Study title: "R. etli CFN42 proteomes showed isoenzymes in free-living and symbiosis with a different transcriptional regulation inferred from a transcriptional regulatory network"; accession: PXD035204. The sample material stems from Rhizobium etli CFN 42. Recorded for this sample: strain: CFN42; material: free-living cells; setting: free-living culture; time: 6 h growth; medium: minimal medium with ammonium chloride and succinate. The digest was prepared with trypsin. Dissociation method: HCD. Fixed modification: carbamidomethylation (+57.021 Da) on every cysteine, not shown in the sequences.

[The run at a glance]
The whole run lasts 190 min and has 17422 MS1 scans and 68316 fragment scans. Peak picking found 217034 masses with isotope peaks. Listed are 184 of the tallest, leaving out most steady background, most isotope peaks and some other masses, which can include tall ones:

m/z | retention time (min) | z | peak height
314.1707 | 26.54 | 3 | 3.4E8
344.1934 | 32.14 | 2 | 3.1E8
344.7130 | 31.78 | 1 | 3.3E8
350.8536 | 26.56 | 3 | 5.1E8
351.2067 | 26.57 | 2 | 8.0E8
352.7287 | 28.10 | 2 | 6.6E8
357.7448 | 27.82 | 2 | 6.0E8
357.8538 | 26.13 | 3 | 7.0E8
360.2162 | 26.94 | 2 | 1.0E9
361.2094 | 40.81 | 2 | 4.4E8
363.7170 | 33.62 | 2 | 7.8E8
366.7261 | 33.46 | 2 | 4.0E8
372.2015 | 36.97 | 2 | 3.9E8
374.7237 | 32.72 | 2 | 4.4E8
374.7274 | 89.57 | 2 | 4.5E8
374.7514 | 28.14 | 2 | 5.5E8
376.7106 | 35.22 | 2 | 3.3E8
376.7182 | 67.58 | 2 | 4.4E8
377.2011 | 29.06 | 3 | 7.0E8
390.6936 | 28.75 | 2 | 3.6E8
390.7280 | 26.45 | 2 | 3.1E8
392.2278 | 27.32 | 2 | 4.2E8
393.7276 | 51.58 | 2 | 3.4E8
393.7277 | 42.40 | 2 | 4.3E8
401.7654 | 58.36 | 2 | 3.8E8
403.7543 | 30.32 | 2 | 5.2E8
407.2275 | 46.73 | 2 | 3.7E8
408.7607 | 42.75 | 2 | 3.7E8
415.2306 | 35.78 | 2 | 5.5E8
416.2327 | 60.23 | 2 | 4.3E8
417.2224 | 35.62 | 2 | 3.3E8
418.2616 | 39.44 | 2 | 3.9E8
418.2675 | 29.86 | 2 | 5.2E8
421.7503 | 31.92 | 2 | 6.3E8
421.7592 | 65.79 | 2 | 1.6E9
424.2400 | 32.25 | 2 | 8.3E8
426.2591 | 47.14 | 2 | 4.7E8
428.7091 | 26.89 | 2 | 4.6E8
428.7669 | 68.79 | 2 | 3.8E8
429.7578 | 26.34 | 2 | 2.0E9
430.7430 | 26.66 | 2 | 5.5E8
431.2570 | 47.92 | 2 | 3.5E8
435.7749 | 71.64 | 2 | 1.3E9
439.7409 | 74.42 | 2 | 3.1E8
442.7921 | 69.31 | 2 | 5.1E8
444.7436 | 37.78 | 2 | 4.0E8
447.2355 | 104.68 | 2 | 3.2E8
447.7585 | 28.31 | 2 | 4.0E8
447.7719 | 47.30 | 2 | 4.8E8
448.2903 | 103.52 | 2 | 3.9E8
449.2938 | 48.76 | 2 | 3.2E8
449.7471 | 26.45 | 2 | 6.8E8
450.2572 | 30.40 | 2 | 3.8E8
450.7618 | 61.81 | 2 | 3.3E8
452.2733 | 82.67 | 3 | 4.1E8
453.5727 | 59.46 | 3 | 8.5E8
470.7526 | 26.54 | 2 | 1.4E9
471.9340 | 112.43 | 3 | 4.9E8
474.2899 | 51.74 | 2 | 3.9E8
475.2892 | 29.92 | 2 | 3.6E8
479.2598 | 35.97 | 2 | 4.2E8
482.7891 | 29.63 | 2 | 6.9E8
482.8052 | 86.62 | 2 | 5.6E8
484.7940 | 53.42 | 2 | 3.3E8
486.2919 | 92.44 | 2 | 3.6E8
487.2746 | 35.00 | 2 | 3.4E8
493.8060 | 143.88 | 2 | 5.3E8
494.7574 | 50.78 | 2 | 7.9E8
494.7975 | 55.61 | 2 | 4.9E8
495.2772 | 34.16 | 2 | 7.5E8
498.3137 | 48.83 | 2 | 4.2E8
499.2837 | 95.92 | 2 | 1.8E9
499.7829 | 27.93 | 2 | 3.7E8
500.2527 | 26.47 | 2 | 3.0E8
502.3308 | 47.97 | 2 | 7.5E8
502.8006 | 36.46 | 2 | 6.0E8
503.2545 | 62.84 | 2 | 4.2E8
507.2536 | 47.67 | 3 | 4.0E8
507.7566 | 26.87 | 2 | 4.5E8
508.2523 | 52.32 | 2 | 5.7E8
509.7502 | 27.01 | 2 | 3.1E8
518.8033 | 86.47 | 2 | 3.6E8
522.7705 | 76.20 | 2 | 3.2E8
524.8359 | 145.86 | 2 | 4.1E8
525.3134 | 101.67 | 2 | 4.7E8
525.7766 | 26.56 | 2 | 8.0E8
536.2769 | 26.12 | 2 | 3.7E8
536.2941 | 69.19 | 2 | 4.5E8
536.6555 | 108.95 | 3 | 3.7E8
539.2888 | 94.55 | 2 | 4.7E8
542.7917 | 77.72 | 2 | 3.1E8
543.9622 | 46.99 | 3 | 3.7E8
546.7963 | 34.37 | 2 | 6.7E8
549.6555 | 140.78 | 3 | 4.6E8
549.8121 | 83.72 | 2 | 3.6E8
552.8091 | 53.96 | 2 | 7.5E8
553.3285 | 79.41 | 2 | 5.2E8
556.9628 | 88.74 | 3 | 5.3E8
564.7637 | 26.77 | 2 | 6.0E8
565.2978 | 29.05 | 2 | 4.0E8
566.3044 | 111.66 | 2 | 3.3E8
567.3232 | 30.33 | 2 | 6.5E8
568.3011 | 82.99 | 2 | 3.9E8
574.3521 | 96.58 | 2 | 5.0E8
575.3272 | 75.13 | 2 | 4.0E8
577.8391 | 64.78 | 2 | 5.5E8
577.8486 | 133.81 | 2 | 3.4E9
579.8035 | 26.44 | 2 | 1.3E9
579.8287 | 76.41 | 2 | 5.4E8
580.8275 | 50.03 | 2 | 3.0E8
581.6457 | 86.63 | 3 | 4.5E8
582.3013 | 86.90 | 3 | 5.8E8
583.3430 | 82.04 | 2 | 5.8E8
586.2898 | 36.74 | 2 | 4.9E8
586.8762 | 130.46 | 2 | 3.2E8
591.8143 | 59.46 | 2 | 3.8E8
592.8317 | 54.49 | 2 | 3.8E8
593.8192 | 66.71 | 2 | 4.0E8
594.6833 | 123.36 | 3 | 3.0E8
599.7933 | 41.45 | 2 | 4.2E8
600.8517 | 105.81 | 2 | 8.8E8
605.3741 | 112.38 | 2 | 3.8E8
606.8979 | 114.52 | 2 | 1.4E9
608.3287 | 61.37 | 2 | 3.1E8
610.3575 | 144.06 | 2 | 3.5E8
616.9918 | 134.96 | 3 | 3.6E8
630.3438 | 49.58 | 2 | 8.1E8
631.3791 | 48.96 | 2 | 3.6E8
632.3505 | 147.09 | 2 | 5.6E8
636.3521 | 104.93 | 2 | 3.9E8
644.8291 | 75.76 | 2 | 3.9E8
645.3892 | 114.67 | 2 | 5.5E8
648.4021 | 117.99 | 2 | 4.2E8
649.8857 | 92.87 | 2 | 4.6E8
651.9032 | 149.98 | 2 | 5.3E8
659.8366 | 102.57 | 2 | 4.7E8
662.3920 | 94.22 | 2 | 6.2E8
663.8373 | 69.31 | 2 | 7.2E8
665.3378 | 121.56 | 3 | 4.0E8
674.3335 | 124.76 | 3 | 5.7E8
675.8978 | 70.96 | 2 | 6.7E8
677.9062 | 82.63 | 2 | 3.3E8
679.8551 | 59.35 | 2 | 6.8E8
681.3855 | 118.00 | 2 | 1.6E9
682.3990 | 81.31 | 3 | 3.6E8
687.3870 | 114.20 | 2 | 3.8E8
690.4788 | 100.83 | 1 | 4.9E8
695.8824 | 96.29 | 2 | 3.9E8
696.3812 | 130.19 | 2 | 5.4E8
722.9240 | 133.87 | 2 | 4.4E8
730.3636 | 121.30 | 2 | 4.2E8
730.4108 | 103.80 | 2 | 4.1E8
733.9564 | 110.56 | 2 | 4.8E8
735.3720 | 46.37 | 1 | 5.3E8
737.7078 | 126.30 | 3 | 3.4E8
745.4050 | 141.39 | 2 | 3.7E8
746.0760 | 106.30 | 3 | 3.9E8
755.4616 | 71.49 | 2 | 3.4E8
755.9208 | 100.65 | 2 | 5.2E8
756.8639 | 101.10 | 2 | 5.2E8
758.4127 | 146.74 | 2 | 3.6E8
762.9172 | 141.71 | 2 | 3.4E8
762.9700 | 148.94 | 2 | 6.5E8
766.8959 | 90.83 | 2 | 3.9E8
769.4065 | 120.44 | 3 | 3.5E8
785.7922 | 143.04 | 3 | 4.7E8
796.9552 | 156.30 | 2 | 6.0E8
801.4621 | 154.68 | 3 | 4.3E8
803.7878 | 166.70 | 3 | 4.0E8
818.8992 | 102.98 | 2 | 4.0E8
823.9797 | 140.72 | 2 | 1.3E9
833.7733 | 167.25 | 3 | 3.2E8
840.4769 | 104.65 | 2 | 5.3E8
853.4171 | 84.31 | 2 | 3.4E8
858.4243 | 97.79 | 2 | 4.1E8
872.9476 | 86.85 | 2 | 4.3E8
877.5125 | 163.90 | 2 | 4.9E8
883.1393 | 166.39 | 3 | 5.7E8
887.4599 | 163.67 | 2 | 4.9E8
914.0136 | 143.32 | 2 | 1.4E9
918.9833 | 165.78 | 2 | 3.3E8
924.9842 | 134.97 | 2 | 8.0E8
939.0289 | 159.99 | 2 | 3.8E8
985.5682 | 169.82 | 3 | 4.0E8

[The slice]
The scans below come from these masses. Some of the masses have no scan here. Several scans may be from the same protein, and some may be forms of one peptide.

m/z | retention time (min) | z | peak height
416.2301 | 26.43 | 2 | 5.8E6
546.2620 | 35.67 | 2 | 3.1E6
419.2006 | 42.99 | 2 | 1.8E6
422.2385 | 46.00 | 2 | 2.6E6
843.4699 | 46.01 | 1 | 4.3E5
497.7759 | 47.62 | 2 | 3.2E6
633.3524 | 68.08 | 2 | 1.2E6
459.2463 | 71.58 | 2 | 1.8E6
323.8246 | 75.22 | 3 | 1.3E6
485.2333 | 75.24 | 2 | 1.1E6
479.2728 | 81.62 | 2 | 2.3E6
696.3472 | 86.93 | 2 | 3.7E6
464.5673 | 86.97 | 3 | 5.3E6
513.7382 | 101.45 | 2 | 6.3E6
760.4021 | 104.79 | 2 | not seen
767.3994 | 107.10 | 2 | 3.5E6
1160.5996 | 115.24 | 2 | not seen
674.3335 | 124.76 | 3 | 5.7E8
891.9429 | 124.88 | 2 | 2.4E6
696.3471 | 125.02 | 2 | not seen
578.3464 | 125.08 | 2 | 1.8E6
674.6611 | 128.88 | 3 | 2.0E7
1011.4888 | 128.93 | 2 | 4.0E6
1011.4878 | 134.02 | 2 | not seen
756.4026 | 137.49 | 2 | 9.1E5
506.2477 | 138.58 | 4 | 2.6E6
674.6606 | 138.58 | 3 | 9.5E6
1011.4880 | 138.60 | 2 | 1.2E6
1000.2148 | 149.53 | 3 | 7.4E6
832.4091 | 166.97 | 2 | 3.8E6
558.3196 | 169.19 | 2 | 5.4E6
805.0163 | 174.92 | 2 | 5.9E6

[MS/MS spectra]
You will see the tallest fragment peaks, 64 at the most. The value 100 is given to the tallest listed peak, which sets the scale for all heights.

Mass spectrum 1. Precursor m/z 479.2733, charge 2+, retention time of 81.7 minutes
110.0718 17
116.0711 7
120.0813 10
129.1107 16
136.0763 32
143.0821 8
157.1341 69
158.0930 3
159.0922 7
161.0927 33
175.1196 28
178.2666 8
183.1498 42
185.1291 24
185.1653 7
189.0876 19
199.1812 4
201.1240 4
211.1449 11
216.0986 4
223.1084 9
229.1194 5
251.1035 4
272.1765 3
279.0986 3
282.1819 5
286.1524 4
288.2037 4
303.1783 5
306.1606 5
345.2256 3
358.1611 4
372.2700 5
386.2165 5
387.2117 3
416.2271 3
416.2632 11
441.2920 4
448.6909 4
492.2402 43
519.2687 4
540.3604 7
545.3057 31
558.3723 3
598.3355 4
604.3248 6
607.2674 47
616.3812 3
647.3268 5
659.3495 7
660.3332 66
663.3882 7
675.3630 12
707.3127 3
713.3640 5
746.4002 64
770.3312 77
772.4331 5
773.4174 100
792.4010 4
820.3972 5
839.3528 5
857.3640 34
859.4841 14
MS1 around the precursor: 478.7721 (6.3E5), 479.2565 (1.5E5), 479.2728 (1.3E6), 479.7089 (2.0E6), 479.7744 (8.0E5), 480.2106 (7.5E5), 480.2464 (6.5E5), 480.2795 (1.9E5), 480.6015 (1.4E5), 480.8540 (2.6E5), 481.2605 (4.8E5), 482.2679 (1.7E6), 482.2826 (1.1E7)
Assignments:
773.4174	y6
157.1341	a2
660.3332	y5
545.3057	y4
175.1196	y1
185.1291	b2
416.2632	y3
303.1783	y2
286.1524	y2-NH3
358.1611	int. IDE
387.2117	y6++
158.0930	y1-NH3
Candidates:
#1 AIIDEIQR [0.95]
Source protein: Hypothetical conserved protein (RHE_PF00561, Q2JY87)
Further peaks fit a co-eluting peptide: TSYDWMR, 2+, precursor 479.71. Ions: b2 189.0876, y2 306.1606, y3 492.2402, y4 607.2674, y5 770.3312, y6 857.3640

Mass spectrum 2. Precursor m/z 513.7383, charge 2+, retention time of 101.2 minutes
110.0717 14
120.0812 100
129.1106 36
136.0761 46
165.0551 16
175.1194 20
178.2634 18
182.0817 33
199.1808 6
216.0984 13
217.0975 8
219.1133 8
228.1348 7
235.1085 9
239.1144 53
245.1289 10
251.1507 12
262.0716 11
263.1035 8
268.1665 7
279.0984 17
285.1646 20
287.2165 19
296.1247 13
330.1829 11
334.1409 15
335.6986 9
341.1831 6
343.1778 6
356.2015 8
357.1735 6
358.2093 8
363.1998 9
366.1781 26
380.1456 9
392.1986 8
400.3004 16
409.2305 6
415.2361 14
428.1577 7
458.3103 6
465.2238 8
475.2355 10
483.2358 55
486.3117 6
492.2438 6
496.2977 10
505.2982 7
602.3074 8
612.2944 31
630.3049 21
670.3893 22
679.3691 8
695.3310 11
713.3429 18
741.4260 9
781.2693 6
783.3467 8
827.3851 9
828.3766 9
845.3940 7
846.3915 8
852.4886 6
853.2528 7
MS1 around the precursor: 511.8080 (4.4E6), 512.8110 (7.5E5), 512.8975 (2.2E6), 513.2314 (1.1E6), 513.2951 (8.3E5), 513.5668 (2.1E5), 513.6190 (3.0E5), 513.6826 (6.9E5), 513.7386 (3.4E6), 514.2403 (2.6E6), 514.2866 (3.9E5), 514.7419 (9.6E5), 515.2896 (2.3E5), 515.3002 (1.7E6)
Assignments: -
Candidates: no confident match

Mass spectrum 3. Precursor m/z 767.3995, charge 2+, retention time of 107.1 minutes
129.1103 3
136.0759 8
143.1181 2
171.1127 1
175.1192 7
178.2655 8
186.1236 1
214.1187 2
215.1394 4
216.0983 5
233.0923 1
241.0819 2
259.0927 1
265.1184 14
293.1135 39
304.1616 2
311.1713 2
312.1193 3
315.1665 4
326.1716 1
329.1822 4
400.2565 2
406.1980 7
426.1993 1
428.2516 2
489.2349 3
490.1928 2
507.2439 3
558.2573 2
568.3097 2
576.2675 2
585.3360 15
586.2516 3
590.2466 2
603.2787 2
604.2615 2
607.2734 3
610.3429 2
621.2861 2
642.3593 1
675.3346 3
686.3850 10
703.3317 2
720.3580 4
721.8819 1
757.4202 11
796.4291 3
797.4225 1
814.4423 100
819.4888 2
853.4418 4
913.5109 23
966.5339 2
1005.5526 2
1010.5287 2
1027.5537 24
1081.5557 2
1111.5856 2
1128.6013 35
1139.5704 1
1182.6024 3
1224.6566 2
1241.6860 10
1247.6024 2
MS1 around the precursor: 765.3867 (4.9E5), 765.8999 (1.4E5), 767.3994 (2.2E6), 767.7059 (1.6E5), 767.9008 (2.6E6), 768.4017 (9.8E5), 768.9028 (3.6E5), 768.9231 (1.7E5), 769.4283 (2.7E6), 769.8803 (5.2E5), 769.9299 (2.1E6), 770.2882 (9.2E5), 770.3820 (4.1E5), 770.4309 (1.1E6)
Assignments:
814.4423	y8
293.1135	b2
1128.6013	y11
1027.5537	y10
913.5109	y9
585.3360	y5
265.1184	a2
757.4202	y7
686.3850	y6
1241.6860	y12
136.0759	imm Y
175.1192	y1
406.1980	b3
216.0983	int. TN
215.1394	int. IT
720.3580	b6
329.1822	int. ITN
315.1665	int. TNV
796.4291	y8-H2O
489.2349	b4-H2O
507.2439	b4
311.1713	int. ITN-H2O
568.3097	y5-NH3
428.2516	int. ITNV
703.3317	b6-NH3
621.2861	b5
1010.5287	y10-NH3
604.2615	b5-NH3
214.1187	int. NV
1224.6566	y12-NH3
603.2787	b5-H2O
304.1616	y2
186.1236	int. NV-CO
797.4225	y8-NH3
Candidates:
#1 YEITNVGATPALER [0.99]
Source protein: Phosphonate metabolism protein (phnM2, Q2KA47)

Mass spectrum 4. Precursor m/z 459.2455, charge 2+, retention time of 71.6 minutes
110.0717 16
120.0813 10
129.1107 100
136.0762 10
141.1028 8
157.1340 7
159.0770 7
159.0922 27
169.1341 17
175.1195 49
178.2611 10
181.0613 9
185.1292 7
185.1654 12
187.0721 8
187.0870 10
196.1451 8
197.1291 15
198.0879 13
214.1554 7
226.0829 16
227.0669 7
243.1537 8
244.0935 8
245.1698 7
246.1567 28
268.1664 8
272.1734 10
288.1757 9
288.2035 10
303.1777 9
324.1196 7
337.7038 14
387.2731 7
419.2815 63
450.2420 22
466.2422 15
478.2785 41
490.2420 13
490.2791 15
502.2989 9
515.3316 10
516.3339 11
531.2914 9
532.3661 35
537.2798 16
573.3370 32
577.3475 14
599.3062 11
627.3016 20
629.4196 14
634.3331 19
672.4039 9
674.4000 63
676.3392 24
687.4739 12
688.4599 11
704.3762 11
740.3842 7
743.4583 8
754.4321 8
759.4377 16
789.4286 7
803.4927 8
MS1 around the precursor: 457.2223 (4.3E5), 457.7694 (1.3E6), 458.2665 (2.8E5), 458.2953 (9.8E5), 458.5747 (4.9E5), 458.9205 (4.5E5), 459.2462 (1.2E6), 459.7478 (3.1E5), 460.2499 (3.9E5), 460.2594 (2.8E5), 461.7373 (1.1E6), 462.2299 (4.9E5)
Assignments:
674.4000	y6
175.1195	y1
478.2785	y4
450.2420	p-H2O++
226.0829	b2-H2O
337.7038	y6++
577.3475	y5
120.0813	imm F
244.0935	b2
227.0669	b2-NH3
324.1196	b3-NH3
789.4286	y7
Candidates:
#1 QDPVGFVR [0.99]
Source protein: Hypothetical conserved protein (RHE_PF00561, Q2JY87)

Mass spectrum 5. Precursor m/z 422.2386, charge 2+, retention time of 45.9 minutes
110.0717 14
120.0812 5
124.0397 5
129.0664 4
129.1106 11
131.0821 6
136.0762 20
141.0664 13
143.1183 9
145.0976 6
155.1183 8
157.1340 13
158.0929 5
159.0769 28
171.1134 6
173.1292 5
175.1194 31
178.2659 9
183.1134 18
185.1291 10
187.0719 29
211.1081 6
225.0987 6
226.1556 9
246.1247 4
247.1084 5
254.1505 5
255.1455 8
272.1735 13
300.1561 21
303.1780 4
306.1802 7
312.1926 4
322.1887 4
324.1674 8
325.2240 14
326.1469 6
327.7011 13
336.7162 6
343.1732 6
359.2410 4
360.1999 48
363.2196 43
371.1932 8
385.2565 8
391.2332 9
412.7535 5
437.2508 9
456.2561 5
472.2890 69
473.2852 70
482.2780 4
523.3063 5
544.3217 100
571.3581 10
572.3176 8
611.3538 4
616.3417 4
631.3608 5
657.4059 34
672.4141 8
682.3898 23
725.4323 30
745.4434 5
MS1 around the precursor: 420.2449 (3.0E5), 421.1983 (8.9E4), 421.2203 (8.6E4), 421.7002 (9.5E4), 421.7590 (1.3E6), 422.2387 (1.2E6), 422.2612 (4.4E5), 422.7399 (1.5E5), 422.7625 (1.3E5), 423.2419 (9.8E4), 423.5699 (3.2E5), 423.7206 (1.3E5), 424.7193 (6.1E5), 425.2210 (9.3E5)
Assignments:
544.3217	y5
473.2852	y4
360.1999	y3
657.4059	y6
175.1194	y1
187.0719	b2
159.0769	a2
300.1561	b3
157.1340	int. IA-CO
185.1291	int. IA
143.1183	int. IG-CO
371.1932	b4
343.1732	y3-NH3
171.1134	int. IG
158.0929	y1-NH3
456.2561	y4-NH3
303.1780	y2
Candidates:
#1 GEIAIGQR [0.99]
Source protein: Phosphonate metabolism protein (phnM2, Q2KA47)

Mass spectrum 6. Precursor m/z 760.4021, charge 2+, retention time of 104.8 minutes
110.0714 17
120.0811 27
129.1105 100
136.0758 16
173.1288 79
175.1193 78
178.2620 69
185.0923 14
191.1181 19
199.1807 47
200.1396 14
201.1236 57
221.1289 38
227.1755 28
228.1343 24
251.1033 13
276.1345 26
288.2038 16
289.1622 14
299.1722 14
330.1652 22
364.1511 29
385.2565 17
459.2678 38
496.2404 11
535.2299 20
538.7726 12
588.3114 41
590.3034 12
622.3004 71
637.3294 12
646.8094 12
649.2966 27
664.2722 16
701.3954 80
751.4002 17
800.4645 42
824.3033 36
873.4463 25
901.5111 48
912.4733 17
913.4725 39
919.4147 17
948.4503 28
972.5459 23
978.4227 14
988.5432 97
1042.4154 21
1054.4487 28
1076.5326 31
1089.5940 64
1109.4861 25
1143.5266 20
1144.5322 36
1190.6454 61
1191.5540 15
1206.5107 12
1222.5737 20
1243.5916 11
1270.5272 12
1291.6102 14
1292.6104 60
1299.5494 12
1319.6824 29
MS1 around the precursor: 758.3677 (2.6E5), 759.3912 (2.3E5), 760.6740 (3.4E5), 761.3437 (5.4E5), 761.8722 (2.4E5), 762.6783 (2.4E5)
Assignments:
988.5432	y9
701.3954	y6
173.1288	a2
175.1193	y1
1089.5940	y10
1190.6454	y11
201.1236	b2
901.5111	y8
800.4645	y7
588.3114	y5
459.2678	y4
1319.6824	y12
330.1652	b3
751.4002	p-H2O++
289.1622	y2
Candidates:
#1 SLETTSTVIEGINR [0.99]
Source protein: Phosphonate metabolism protein (phnM2, Q2KA47)

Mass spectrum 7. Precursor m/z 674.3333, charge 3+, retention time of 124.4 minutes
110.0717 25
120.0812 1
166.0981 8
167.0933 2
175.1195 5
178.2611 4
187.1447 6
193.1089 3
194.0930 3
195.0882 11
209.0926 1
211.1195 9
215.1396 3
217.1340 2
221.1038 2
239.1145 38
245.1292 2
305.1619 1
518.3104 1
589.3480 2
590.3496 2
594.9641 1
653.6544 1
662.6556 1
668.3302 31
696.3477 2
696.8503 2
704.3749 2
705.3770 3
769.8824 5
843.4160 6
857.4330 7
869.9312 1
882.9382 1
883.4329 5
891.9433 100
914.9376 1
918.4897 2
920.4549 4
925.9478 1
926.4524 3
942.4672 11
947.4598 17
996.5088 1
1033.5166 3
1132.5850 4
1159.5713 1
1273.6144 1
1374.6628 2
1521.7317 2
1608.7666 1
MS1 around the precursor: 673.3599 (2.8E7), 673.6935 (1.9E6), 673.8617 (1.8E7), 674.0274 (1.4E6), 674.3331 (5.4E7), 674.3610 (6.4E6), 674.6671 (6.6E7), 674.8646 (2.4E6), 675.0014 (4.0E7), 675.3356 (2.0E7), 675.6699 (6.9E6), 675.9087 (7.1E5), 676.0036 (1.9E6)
Assignments:
891.9433	y13++
239.1145	b2
668.3302	p-H2O+++
110.0717	imm H
942.4672	y14++
211.1195	a2
857.4330	y6
843.4160	y12++
175.1195	y1
883.4329	y13-NH3++
769.8824	y11++
245.1292	int. PF
696.8503	y10++ M+1
696.3477	y10++
217.1340	int. PF-CO
221.1038	b2-H2O
1374.6628	y10-NH3
1521.7317	y11-NH3
120.0812	imm F
882.9382	y13-H2O++
1273.6144	y9-NH3
594.9641	y13+++
996.5088	y7-NH3
1159.5713	y8-NH3
305.1619	y2-NH3
914.9376	b14-H2O++
Candidates:
#1 HTPFFTNYRPQFYFR [0.99]
Source protein: Elongation factor Tu 1 (tuf1, Q2K9N2) (or a close relative)

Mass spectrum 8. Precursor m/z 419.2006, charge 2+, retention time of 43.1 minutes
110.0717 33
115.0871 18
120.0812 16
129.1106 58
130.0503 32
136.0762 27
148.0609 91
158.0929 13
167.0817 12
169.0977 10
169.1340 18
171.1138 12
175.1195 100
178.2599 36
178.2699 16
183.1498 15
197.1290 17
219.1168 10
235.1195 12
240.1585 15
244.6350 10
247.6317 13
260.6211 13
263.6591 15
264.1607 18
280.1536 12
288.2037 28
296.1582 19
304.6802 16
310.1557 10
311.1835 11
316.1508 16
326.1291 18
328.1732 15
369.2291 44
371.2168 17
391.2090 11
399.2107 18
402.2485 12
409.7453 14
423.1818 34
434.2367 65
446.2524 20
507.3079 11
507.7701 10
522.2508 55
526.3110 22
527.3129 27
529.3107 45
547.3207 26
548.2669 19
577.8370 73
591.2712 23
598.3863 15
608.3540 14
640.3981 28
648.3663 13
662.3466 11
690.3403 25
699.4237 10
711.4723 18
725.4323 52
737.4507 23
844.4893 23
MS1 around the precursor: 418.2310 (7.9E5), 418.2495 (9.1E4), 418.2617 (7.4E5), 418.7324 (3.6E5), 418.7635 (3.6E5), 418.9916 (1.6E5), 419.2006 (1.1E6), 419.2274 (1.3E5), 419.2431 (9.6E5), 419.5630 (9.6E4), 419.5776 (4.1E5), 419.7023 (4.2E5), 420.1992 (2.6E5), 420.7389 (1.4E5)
Assignments:
148.0609	y1
522.2508	b5
110.0717	imm H
130.0503	y1-H2O
690.3403	b7
169.1340	a2
197.1290	b2
316.1508	y3
662.3466	a7
391.2090	b4
310.1557	b6++
Candidates:
#1 VPHGMPAE [0.55]
#2 other [0.45]
Source protein: Probable peptidoglycan glycosyltransferase FtsW (ftsW, Q2K6C0), if the peptide is right

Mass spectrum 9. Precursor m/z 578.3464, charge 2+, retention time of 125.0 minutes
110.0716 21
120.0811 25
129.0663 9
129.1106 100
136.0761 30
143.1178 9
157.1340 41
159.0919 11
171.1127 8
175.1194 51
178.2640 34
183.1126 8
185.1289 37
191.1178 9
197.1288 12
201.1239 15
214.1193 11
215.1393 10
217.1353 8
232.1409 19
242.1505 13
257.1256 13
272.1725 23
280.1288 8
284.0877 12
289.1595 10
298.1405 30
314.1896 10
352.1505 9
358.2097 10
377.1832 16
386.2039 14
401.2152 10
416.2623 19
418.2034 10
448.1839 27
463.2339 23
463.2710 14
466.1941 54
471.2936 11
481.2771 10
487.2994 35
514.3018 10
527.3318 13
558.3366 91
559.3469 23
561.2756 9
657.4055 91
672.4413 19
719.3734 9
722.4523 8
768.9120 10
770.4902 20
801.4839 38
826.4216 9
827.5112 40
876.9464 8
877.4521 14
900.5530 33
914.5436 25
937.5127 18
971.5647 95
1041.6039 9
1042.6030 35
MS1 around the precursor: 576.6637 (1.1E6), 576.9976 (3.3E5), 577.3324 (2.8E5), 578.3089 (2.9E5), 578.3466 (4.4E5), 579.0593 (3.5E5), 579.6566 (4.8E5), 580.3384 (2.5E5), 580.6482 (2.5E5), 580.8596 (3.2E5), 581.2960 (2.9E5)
Assignments:
971.5647	y11
657.4055	y7
558.3366	y6
175.1194	y1
157.1340	a2
827.5112	y9
185.1289	b2
487.2994	y5
1042.6030	y12
914.5436	y10
770.4902	y8
232.1409	y2
416.2623	y4
386.2039	b5
242.1505	b3
214.1193	int. AAA
481.2771	b6-H2O
358.2097	a5
129.0663	int. AG
143.1178	int. GL-CO
171.1127	int. GL
Candidates:
#1 LAGSGLVAAALGR [0.99]
Source protein: Histidine ammonia-lyase protein (hutHe2, Q2K075)

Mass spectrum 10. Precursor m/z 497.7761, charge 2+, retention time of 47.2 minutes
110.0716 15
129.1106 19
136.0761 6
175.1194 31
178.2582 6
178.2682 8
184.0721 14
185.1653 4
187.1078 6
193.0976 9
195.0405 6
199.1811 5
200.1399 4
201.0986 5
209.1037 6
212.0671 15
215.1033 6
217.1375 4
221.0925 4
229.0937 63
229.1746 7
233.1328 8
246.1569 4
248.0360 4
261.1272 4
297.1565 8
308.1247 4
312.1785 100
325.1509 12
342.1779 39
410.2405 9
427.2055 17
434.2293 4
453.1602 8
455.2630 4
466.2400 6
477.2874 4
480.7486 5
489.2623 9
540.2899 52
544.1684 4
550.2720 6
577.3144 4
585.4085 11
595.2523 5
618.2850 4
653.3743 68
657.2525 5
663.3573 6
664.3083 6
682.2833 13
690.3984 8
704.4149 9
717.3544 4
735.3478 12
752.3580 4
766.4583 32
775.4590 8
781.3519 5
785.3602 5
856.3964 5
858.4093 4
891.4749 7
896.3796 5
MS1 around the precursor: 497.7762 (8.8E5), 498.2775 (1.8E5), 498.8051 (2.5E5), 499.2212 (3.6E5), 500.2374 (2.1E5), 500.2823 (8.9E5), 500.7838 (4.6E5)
Assignments:
312.1785	y2
653.3743	y5
229.0937	b2
540.2899	y4
342.1779	b3
766.4583	y6
175.1194	y1
427.2055	y3
110.0716	imm H
212.0671	b2-NH3
325.1509	b3-NH3
489.2623	p-NH3++
201.0986	a2
455.2630	b4
Candidates:
#1 NNLLIDHR [0.99]
Source protein: Phosphonate metabolism protein (phnM2, Q2KA47)

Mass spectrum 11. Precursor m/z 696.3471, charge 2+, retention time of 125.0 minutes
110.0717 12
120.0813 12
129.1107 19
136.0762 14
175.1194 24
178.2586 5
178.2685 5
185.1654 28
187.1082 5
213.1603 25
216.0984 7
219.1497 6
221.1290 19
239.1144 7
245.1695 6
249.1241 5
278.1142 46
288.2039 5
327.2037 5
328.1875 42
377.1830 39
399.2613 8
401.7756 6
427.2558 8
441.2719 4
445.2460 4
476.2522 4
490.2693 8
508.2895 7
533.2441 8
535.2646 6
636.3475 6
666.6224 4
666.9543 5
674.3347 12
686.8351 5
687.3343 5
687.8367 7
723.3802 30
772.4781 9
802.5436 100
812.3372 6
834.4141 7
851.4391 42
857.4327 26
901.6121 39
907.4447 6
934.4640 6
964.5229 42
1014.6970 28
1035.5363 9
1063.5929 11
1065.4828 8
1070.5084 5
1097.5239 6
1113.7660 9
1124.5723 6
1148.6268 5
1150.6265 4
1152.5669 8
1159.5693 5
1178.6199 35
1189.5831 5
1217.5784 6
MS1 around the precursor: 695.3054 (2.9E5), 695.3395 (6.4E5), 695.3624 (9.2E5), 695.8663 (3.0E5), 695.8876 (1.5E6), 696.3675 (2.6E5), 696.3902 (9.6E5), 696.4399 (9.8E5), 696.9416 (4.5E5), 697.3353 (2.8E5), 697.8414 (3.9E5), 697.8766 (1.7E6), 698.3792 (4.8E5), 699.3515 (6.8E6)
Assignments:
857.4327	y6
175.1194	y1
136.0762	imm Y
120.0813	imm F
687.8367	p-NH3++
216.0984	b2
1217.5784	b9
535.2646	b4
907.4447	b7
1070.5084	b8
1159.5693	y8-NH3
1189.5831	a9
Candidates:
#1 TNYRPQFYFR [0.70]
#2 other [0.30]
Source protein: Elongation factor Tu 1 (tuf1, Q2K9N2) (or a close relative), if the peptide is right

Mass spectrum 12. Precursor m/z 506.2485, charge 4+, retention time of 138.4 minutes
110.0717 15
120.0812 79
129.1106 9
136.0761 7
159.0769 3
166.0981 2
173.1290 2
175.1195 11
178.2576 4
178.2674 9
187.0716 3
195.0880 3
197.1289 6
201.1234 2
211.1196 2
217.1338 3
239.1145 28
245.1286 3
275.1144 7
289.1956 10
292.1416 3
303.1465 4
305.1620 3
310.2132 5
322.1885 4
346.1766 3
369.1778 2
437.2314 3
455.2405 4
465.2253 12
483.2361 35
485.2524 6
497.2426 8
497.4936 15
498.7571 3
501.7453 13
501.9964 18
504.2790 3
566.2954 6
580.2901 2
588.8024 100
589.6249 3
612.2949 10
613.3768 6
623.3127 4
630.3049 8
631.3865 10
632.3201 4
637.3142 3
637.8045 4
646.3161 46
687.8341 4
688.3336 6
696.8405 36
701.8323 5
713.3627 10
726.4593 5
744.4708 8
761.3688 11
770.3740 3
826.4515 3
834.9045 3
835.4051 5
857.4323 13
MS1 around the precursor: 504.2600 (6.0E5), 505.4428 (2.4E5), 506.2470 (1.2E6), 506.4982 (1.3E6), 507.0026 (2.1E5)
Compared with scan 7, the neutral mass is about 0.99 Da heavier. Recurring here: that scan's b2, y1 and y6. Moved by the same mass, divided by the ion's charge: scan 7's y10++ to 696.8405, y11++ to 770.3740.
Assignments:
588.8024	y8++
120.0812	imm F
646.3161	y9++
696.8405	y10++
483.2361	b4
239.1145	b2
501.9964	p-NH3++++
110.0717	imm H
857.4323	y6
501.7453	p-H2O++++
465.2253	b4-H2O
175.1195	y1
761.3688	y11-H2O++
612.2949	b5-H2O
630.3049	b5
136.0761	imm Y
485.2524	y3
688.3336	y10-NH3++
835.4051	y12-H2O++ M+1
687.8341	y10-H2O++
637.8045	y9-NH3++
632.3201	y4
322.1885	y2
455.2405	a4
834.9045	y12-H2O++
770.3740	y11++
217.1338	int. PF-CO
305.1620	y2-NH3
346.1766	int. TPF
245.1286	int. PF
498.7571	y7-NH3++
211.1196	a2
580.2901	y8-NH3++
Candidates:
#1 HTPFFTN[Deamidated]YRPQFYFR [0.99]
Source protein: Elongation factor Tu 1 (tuf1, Q2K9N2) (or a close relative)

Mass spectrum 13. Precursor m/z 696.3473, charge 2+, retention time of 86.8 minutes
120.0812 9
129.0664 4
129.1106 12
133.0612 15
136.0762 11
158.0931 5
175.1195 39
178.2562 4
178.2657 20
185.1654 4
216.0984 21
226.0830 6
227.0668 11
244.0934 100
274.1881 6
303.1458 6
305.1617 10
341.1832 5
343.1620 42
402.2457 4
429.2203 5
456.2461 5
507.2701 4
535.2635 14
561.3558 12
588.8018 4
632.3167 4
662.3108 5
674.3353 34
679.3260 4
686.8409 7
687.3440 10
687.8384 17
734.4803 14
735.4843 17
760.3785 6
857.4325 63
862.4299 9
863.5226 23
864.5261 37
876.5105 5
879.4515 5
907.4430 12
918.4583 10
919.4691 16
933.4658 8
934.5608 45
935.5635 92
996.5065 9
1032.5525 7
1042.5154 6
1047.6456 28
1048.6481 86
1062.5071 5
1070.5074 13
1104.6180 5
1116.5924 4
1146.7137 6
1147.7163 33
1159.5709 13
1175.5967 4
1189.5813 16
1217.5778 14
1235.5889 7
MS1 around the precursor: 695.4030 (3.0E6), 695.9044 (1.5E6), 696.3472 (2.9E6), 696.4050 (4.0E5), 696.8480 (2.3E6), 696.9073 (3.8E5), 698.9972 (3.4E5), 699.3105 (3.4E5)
Against scan 12, the neutral mass is about 630.28 Da lighter. Shared peaks include that scan's y1, y6 and y8++.
Assignments:
857.4325	y6
175.1195	y1
216.0984	b2
687.8384	p-NH3++
1189.5813	a9
535.2635	b4
1217.5778	b9
1070.5074	b8
1159.5709	y8-NH3
907.4430	b7
136.0762	imm Y
305.1617	y2-NH3
687.3440	p-H2O++
120.0812	imm F
996.5065	y7-NH3
1042.5154	a8
760.3785	b6
879.4515	a7
158.0931	y1-NH3
429.2203	y6++
588.8018	y8++
632.3167	b5
507.2701	y7++
Candidates:
#1 TNYRPQFYFR [0.99]
Source protein: Elongation factor Tu 1 (tuf1, Q2K9N2) (or a close relative)

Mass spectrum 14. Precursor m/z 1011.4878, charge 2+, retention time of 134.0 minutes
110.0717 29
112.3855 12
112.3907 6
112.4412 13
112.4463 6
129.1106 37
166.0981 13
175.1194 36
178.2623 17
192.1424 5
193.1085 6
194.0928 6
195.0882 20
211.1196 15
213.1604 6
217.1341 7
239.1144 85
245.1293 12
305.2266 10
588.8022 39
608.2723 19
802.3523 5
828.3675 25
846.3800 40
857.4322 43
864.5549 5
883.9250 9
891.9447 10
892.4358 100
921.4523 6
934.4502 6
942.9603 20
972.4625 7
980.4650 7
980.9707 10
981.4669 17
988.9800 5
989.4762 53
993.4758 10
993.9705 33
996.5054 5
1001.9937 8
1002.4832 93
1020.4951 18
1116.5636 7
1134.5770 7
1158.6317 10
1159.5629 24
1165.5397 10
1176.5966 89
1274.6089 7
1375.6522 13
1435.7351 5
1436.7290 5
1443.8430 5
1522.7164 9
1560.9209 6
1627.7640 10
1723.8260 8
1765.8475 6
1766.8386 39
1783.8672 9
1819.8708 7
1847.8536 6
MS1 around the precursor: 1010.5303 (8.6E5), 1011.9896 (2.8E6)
Same neutral mass as scan 12, in a different charge state, but 4 min earlier. Shared peaks include that scan's b2, y1, y6 and y8++.
Assignments:
892.4358	y13++
1002.4832	p-H2O++
1176.5966	y8
239.1144	b2
857.4322	y6
846.3800	b7
588.8022	y8++
1766.8386	y13-NH3
175.1194	y1
110.0717	imm H
828.3675	b7-H2O
1159.5629	y8-NH3
942.9603	y14++
608.2723	int. PFFTN[Deamidated]
211.1196	a2
1375.6522	y10-NH3
245.1293	int. PF
1165.5397	b9
883.9250	y13-NH3++
1522.7164	y11-NH3
1783.8672	y13
1274.6089	y9-NH3
1819.8708	a14
217.1341	int. PF-CO
1847.8536	b14
1765.8475	y13-H2O
934.4502	y14-NH3++
996.5054	y7-NH3
Candidates:
#1 HTPFFTN[Deamidated]YRPQFYFR [0.90]
Source protein: Elongation factor Tu 1 (tuf1, Q2K9N2) (or a close relative)

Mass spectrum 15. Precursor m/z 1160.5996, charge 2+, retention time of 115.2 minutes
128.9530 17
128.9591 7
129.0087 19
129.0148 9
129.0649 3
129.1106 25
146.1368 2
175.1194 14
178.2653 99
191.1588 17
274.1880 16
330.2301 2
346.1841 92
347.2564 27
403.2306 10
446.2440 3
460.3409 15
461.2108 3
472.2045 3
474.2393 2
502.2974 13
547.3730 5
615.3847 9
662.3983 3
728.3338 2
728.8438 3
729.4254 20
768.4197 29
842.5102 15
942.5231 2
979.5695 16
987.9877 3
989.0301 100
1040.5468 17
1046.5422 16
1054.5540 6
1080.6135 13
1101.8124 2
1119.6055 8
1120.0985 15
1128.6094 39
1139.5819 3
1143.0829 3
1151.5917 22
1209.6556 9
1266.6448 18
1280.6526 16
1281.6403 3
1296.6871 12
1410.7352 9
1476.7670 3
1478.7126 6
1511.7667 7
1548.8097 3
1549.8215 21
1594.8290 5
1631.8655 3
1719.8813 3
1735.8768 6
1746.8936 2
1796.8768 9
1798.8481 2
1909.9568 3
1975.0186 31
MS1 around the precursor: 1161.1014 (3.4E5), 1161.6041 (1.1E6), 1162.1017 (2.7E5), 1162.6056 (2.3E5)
Assignments:
989.0301	y21++
346.1841	y4
1975.0186	b20
768.4197	y16++
1266.6448	y14
1040.5468	y12
1280.6526	b12
1046.5422	y22++
175.1194	y1
1054.5540	b10
129.0649	int. GA
461.2108	y5
1476.7670	b14
472.2045	b5
1746.8936	b18
Candidates:
#1 VEDGAIAEIRPEPVAGAAIDGGGR [0.99]
Source protein: Phosphonate metabolism protein (phnM2, Q2KA47)

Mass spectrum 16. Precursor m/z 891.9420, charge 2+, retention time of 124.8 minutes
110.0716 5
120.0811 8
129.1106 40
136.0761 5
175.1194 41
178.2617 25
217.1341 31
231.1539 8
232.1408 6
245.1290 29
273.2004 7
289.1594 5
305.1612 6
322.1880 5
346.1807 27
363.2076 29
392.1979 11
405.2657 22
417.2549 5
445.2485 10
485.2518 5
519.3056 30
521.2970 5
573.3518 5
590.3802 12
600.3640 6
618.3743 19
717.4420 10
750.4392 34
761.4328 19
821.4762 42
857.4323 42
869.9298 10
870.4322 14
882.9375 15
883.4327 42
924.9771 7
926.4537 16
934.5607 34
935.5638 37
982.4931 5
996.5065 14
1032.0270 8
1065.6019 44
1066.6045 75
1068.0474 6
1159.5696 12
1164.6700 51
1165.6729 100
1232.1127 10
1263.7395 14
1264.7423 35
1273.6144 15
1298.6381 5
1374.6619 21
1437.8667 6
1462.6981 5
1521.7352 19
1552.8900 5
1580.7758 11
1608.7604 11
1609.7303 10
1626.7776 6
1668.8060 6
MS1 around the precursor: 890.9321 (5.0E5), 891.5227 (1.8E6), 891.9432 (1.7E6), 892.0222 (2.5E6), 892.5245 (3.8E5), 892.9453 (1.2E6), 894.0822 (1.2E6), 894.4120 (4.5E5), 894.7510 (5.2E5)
Compared with scan 13, this peptide measures about 391.19 Da heavier. The peaks in common include that scan's y1 and y6. Shifted by that mass: scan 13's b4 to 926.4537 (b7 here), b7 to 1298.6381 (b10 here), b9 to 1608.7604 (b12 here).
Assignments:
883.4327	p-NH3++
857.4323	y6
175.1194	y1
217.1341	a2
245.1290	b2
1374.6619	y10-NH3
1521.7352	y11-NH3
926.4537	b7
882.9375	p-H2O++
1273.6144	y9-NH3
996.5065	y7-NH3
1159.5696	y8-NH3
1580.7758	a12
392.1979	b3
1608.7604	b12
120.0811	imm F
305.1612	y2-NH3
1668.8060	y12-NH3
136.0761	imm Y
322.1880	y2
485.2518	y3
1298.6381	b10
Candidates:
#1 PFFTNYRPQFYFR [0.99]
Source protein: Elongation factor Tu 1 (tuf1, Q2K9N2) (or a close relative)

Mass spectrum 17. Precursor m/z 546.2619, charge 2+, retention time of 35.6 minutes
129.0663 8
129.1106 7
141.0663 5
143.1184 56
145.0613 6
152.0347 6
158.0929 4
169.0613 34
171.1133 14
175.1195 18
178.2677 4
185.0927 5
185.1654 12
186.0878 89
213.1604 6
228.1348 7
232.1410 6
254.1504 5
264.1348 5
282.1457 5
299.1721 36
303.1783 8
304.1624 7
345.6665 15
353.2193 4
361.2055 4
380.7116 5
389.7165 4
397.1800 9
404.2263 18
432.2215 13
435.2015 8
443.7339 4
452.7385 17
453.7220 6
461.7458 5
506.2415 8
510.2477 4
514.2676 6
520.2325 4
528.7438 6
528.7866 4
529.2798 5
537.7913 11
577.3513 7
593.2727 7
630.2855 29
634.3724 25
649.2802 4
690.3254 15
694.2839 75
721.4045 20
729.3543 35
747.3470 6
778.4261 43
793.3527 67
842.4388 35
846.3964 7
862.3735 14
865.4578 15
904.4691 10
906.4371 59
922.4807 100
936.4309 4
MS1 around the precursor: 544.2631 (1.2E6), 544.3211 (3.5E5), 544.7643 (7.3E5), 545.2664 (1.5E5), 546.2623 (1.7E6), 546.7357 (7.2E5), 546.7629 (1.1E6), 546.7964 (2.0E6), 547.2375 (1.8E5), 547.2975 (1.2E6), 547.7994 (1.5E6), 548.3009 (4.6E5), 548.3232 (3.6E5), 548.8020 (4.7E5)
Assignments:
186.0878	b2
694.2839	y5
793.3527	y6
906.4371	y7
299.1721	b3
729.3543	y6-CH4SO
842.4388	y7-CH4SO
169.0613	b2-NH3
630.2855	y5-CH4SO
175.1195	y1
432.2215	y3
397.1800	y6++
304.1624	y2
453.7220	y7++
282.1457	b3-NH3
158.0929	a2
Candidates:
#1 GQLVM[Oxidation]DQER [0.99]
Source protein: Transcriptional regulatory protein ChvI (chvI, Q2KE67)

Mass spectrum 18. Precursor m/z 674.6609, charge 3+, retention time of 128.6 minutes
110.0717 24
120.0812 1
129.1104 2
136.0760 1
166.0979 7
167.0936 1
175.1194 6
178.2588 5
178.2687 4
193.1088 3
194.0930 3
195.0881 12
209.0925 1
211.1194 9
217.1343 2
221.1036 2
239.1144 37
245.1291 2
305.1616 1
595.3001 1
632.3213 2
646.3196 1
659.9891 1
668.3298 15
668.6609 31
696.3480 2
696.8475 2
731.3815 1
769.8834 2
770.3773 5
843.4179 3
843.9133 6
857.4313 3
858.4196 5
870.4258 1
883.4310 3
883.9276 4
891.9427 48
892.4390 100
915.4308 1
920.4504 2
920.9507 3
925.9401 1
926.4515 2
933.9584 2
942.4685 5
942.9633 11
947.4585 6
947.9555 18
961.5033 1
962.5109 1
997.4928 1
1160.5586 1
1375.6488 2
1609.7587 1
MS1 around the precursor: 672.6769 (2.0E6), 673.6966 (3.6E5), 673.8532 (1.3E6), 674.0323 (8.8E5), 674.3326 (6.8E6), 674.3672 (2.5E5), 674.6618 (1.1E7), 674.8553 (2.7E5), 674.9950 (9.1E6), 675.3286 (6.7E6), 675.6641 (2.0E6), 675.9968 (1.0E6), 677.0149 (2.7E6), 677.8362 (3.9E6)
Same neutral mass as scan 14, in a different charge state, but 5 min earlier. A modification may sit on another residue here, which would move the fragments between the two sites. Recurring here: that scan's b2, y1, y13++ and y14++.
Assignments:
892.4390	y13++
239.1144	b2
668.6609	p-H2O+++
110.0717	imm H
942.9633	y14++
211.1194	a2
175.1194	y1
843.9133	y12++
770.3773	y11++
858.4196	y6
883.9276	y13-NH3++
883.4310	y13-H2O++
632.3213	y4
245.1291	int. PF
217.1343	int. PF-CO
696.8475	y10++
933.9584	y14-H2O++
221.1036	b2-H2O
1375.6488	y10-NH3
120.0812	imm F
305.1616	y2-NH3
1160.5586	y8-NH3
915.4308	b14-H2O++
136.0760	imm Y
997.4928	y7-NH3
646.3196	y9++
Candidates:
#1 HTPFFTNYRPQ[Deamidated]FYFR [0.90]
Source protein: Elongation factor Tu 1 (tuf1, Q2K9N2) (or a close relative)

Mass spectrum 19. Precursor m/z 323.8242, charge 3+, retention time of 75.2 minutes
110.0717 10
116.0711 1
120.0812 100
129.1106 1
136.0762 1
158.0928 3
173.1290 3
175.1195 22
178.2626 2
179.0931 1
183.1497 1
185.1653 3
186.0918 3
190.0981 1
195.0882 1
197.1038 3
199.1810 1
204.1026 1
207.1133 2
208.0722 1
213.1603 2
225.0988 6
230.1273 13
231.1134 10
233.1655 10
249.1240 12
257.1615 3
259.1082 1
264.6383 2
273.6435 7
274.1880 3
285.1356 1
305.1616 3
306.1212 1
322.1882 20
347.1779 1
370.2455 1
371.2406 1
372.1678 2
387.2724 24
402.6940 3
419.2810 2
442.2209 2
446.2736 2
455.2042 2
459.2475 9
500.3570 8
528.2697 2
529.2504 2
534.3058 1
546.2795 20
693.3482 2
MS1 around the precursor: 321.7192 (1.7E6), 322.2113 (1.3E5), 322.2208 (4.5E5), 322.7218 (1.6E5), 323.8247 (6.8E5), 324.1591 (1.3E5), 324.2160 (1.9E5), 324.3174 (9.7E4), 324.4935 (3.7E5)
Assignments:
120.0812	imm F
175.1195	y1
546.2795	y4
322.1882	y2
230.1273	y3++
249.1240	a2
110.0717	imm H
459.2475	y3
273.6435	y4++
225.0988	int. SH
402.6940	y6-H2O++
197.1038	int. SH-CO
305.1616	y2-NH3
158.0928	y1-NH3
693.3482	y5
372.1678	int. FSH
264.6383	y4-H2O++
528.2697	y4-H2O
529.2504	y4-NH3
442.2209	y3-NH3
347.1779	y5++
285.1356	int. HF
259.1082	b2-H2O
Candidates:
#1 FEFSHFR [0.99]
Source protein: Hypothetical conserved protein (RHE_PF00561, Q2JY87)

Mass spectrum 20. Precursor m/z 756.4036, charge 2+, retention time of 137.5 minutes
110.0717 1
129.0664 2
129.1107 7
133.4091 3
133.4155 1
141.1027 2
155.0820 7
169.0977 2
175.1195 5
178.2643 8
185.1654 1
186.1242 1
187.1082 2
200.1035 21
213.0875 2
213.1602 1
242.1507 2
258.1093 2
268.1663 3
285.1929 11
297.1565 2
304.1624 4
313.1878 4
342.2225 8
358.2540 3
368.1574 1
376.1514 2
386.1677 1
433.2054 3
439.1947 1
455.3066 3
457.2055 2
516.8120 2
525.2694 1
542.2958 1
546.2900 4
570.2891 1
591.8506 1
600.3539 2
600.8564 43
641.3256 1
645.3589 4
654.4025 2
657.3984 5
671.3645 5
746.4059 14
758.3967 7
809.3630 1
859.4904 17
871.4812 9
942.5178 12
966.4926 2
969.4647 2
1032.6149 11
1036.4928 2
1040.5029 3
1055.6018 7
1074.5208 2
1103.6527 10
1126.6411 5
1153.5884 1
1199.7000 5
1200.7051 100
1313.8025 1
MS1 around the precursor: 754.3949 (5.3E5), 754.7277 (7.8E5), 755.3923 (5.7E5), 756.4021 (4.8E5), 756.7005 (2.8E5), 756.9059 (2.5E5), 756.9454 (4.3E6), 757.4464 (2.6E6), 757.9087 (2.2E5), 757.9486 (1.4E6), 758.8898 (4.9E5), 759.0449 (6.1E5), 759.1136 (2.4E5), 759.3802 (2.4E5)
Assignments:
200.1035	b3
942.5178	y9
871.4812	y8
758.3967	y7
1055.6018	y10
1126.6411	y11
671.3645	y6
175.1195	y1
129.0664	b2
258.1093	int. AGE
457.2055	b6
570.2891	b7
542.2958	a7
439.1947	b6-H2O
641.3256	b8
386.1677	b5
368.1574	b5-H2O
Candidates:
#1 AGAGEALALSPAAWAR [0.99]
Source protein: Histidine ammonia-lyase protein (hutHe2, Q2K075)

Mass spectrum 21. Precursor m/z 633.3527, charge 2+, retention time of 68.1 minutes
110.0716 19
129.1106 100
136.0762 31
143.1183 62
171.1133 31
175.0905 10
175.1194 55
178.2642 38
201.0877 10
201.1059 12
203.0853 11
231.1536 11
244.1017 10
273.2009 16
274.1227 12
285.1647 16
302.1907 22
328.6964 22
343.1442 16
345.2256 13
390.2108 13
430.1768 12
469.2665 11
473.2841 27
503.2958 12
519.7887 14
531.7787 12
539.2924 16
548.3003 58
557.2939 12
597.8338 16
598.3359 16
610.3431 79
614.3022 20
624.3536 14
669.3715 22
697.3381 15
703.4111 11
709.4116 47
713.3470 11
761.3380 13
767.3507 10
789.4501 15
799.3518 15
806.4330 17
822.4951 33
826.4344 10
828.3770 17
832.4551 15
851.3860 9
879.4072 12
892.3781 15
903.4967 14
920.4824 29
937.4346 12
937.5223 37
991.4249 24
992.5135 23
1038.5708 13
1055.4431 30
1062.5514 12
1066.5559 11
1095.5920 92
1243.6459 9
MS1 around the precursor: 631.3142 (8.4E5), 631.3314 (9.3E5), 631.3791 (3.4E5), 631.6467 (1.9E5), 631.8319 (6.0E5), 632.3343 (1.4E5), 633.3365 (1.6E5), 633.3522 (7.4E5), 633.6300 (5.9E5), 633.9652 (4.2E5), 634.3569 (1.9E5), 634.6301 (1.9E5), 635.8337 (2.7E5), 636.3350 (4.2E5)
Assignments:
1095.5920	y10
610.3431	y5
143.1183	a2
548.3003	y10++
175.1194	y1
709.4116	y6
937.5223	y8
822.4951	y7
171.1133	b2
473.2841	y4
992.5135	b10
110.0716	imm H
598.3359	y11++ M+1
597.8338	y11++
519.7887	y9++
624.3536	p-H2O++
345.2256	y3
1038.5708	y9
557.2939	b6
469.2665	y8++
Candidates:
#1 AVGTDLVHQAVR [0.99]
Source protein: Histidine ammonia-lyase protein (hutHe2, Q2K075)

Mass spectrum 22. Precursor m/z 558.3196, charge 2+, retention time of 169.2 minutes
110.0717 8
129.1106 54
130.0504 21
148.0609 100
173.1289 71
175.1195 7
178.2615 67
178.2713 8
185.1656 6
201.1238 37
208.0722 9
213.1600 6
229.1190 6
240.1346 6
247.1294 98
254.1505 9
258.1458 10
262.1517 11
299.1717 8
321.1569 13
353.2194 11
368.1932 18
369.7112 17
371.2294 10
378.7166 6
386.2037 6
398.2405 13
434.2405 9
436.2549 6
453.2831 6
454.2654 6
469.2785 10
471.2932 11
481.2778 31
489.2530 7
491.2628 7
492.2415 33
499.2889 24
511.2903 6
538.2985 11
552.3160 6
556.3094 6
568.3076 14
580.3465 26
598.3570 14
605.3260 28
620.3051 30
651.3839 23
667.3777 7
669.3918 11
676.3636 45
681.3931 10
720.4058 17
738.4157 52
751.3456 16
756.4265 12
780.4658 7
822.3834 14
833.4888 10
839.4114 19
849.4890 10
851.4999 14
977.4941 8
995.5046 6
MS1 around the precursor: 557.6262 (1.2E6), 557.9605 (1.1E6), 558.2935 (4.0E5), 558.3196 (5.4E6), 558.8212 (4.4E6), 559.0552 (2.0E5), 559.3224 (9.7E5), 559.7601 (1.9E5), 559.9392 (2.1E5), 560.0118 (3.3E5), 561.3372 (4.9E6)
Assignments:
148.0609	y1
247.1294	y2
173.1289	a2
738.4157	b9-H2O
201.1238	b2
481.2778	b6-H2O
580.3465	b7-H2O
499.2889	b6
651.3839	b8-H2O
130.0504	y1-H2O
368.1932	b5-H2O
851.4999	b10-H2O
598.3570	b7
756.4265	b9
669.3918	b8
471.2932	a6
258.1458	b3
371.2294	int. IVAS
299.1717	int. GAGI
240.1346	b3-H2O
213.1600	int. IV
185.1656	int. IV-CO
386.2037	b5
229.1190	y2-H2O
Candidates:
#1 TVGAGIVASIVE [0.99]
Source protein: Elongation factor Tu 1 (tuf1, Q2K9N2)

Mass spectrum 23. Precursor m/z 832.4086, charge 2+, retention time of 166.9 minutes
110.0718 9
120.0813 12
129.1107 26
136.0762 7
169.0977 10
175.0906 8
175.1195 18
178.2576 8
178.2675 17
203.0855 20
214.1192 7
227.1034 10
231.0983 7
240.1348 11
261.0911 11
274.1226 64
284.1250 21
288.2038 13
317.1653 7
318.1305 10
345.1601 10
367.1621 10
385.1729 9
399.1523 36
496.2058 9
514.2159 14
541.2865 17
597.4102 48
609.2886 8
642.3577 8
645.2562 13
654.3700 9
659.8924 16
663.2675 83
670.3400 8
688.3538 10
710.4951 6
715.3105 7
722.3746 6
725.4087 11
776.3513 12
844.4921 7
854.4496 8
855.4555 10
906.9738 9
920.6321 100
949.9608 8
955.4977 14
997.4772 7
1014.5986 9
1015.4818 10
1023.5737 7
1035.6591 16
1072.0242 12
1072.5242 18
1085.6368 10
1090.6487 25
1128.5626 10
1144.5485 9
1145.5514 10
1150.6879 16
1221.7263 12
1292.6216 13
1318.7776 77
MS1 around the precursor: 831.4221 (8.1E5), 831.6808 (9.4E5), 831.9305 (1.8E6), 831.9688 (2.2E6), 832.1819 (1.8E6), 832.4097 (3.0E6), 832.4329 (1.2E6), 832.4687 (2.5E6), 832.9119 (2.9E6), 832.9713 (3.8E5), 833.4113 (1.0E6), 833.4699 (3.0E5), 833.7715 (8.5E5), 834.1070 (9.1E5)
Assignments:
663.2675	y6
645.2562	y6-H2O
776.3513	y7
261.0911	y2-H2O
688.3538	b7
318.1305	b3
1128.5626	y11-H2O
670.3400	b7-H2O
Candidates:
#1 TTDVTGIVTLPEGTEM [0.85]
#2 other [0.15]
Source protein: Elongation factor Tu 1 (tuf1, Q2K9N2) (or a close relative)

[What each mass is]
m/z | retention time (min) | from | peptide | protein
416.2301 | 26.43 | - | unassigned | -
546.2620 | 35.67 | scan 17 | GQLVM[Oxidation]DQER | chvI
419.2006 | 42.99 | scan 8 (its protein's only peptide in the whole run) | VPHGMPAE (uncertain) | ftsW, if the peptide is right (rests on one peptide)
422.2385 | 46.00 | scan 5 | GEIAIGQR | phnM2
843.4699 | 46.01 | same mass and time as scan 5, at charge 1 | GEIAIGQR | phnM2
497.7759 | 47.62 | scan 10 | NNLLIDHR | phnM2
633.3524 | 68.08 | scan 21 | AVGTDLVHQAVR | hutHe2
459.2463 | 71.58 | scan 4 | QDPVGFVR | Hypothetical conserved protein (Q2JY87)
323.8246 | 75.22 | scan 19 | FEFSHFR | Hypothetical conserved protein (Q2JY87)
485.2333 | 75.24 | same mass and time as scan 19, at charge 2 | FEFSHFR | Hypothetical conserved protein (Q2JY87)
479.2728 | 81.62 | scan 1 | AIIDEIQR | Hypothetical conserved protein (Q2JY87)
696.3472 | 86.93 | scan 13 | TNYRPQFYFR | tuf1 (or a close relative)
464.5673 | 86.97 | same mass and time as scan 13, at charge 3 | TNYRPQFYFR | tuf1 (or a close relative)
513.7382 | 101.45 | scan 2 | unassigned | -
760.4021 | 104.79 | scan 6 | SLETTSTVIEGINR | phnM2
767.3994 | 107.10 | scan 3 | YEITNVGATPALER | phnM2
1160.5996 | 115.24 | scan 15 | VEDGAIAEIRPEPVAGAAIDGGGR | phnM2
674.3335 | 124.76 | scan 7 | HTPFFTNYRPQFYFR | tuf1 (or a close relative)
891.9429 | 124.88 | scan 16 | PFFTNYRPQFYFR | tuf1 (or a close relative)
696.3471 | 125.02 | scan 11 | TNYRPQFYFR (uncertain) | tuf1 (or a close relative), if the peptide is right
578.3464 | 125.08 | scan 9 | LAGSGLVAAALGR | hutHe2
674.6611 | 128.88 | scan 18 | HTPFFTNYRPQ[Deamidated]FYFR | tuf1 (or a close relative)
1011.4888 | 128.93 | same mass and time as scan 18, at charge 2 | HTPFFTNYRPQ[Deamidated]FYFR | tuf1 (or a close relative)
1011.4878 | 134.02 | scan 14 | HTPFFTN[Deamidated]YRPQFYFR | tuf1 (or a close relative)
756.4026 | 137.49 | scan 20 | AGAGEALALSPAAWAR | hutHe2
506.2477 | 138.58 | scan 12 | HTPFFTN[Deamidated]YRPQFYFR | tuf1 (or a close relative)
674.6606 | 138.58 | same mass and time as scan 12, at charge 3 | HTPFFTN[Deamidated]YRPQFYFR | tuf1 (or a close relative)
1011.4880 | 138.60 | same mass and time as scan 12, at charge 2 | HTPFFTN[Deamidated]YRPQFYFR | tuf1 (or a close relative)
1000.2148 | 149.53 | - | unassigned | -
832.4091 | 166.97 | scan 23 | TTDVTGIVTLPEGTEM | tuf1 (or a close relative)
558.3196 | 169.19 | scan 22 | TVGAGIVASIVE | tuf1
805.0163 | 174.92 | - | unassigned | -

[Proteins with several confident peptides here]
- Scans 1, 4 and 19: 3 peptides of Hypothetical conserved protein (RHE_PF00561, Q2JY87). These scans cover residues 45-52, 57-64 and 310-316 of its 393 residues.
- Scans 3, 5, 6, 10 and 15: 5 peptides of Phosphonate metabolism protein (phnM2, Q2KA47). These scans cover residues 22-45, 109-122, 125-132, 137-150 and 344-351 of its 389 residues.
- Scans 7, 12, 13, 14, 16, 18, 22 and 23: 5 peptides of Elongation factor Tu 1 (tuf1, Q2K9N2). These scans cover residues 317-347 and 380-391 of its 391 residues. 4 of the peptides could also come from a close relative. Scan 11 may belong here too.
- Scans 9, 20 and 21: 3 peptides of Histidine ammonia-lyase protein (hutHe2, Q2K075). These scans cover residues 17-32, 255-267 and 454-465 of its 497 residues.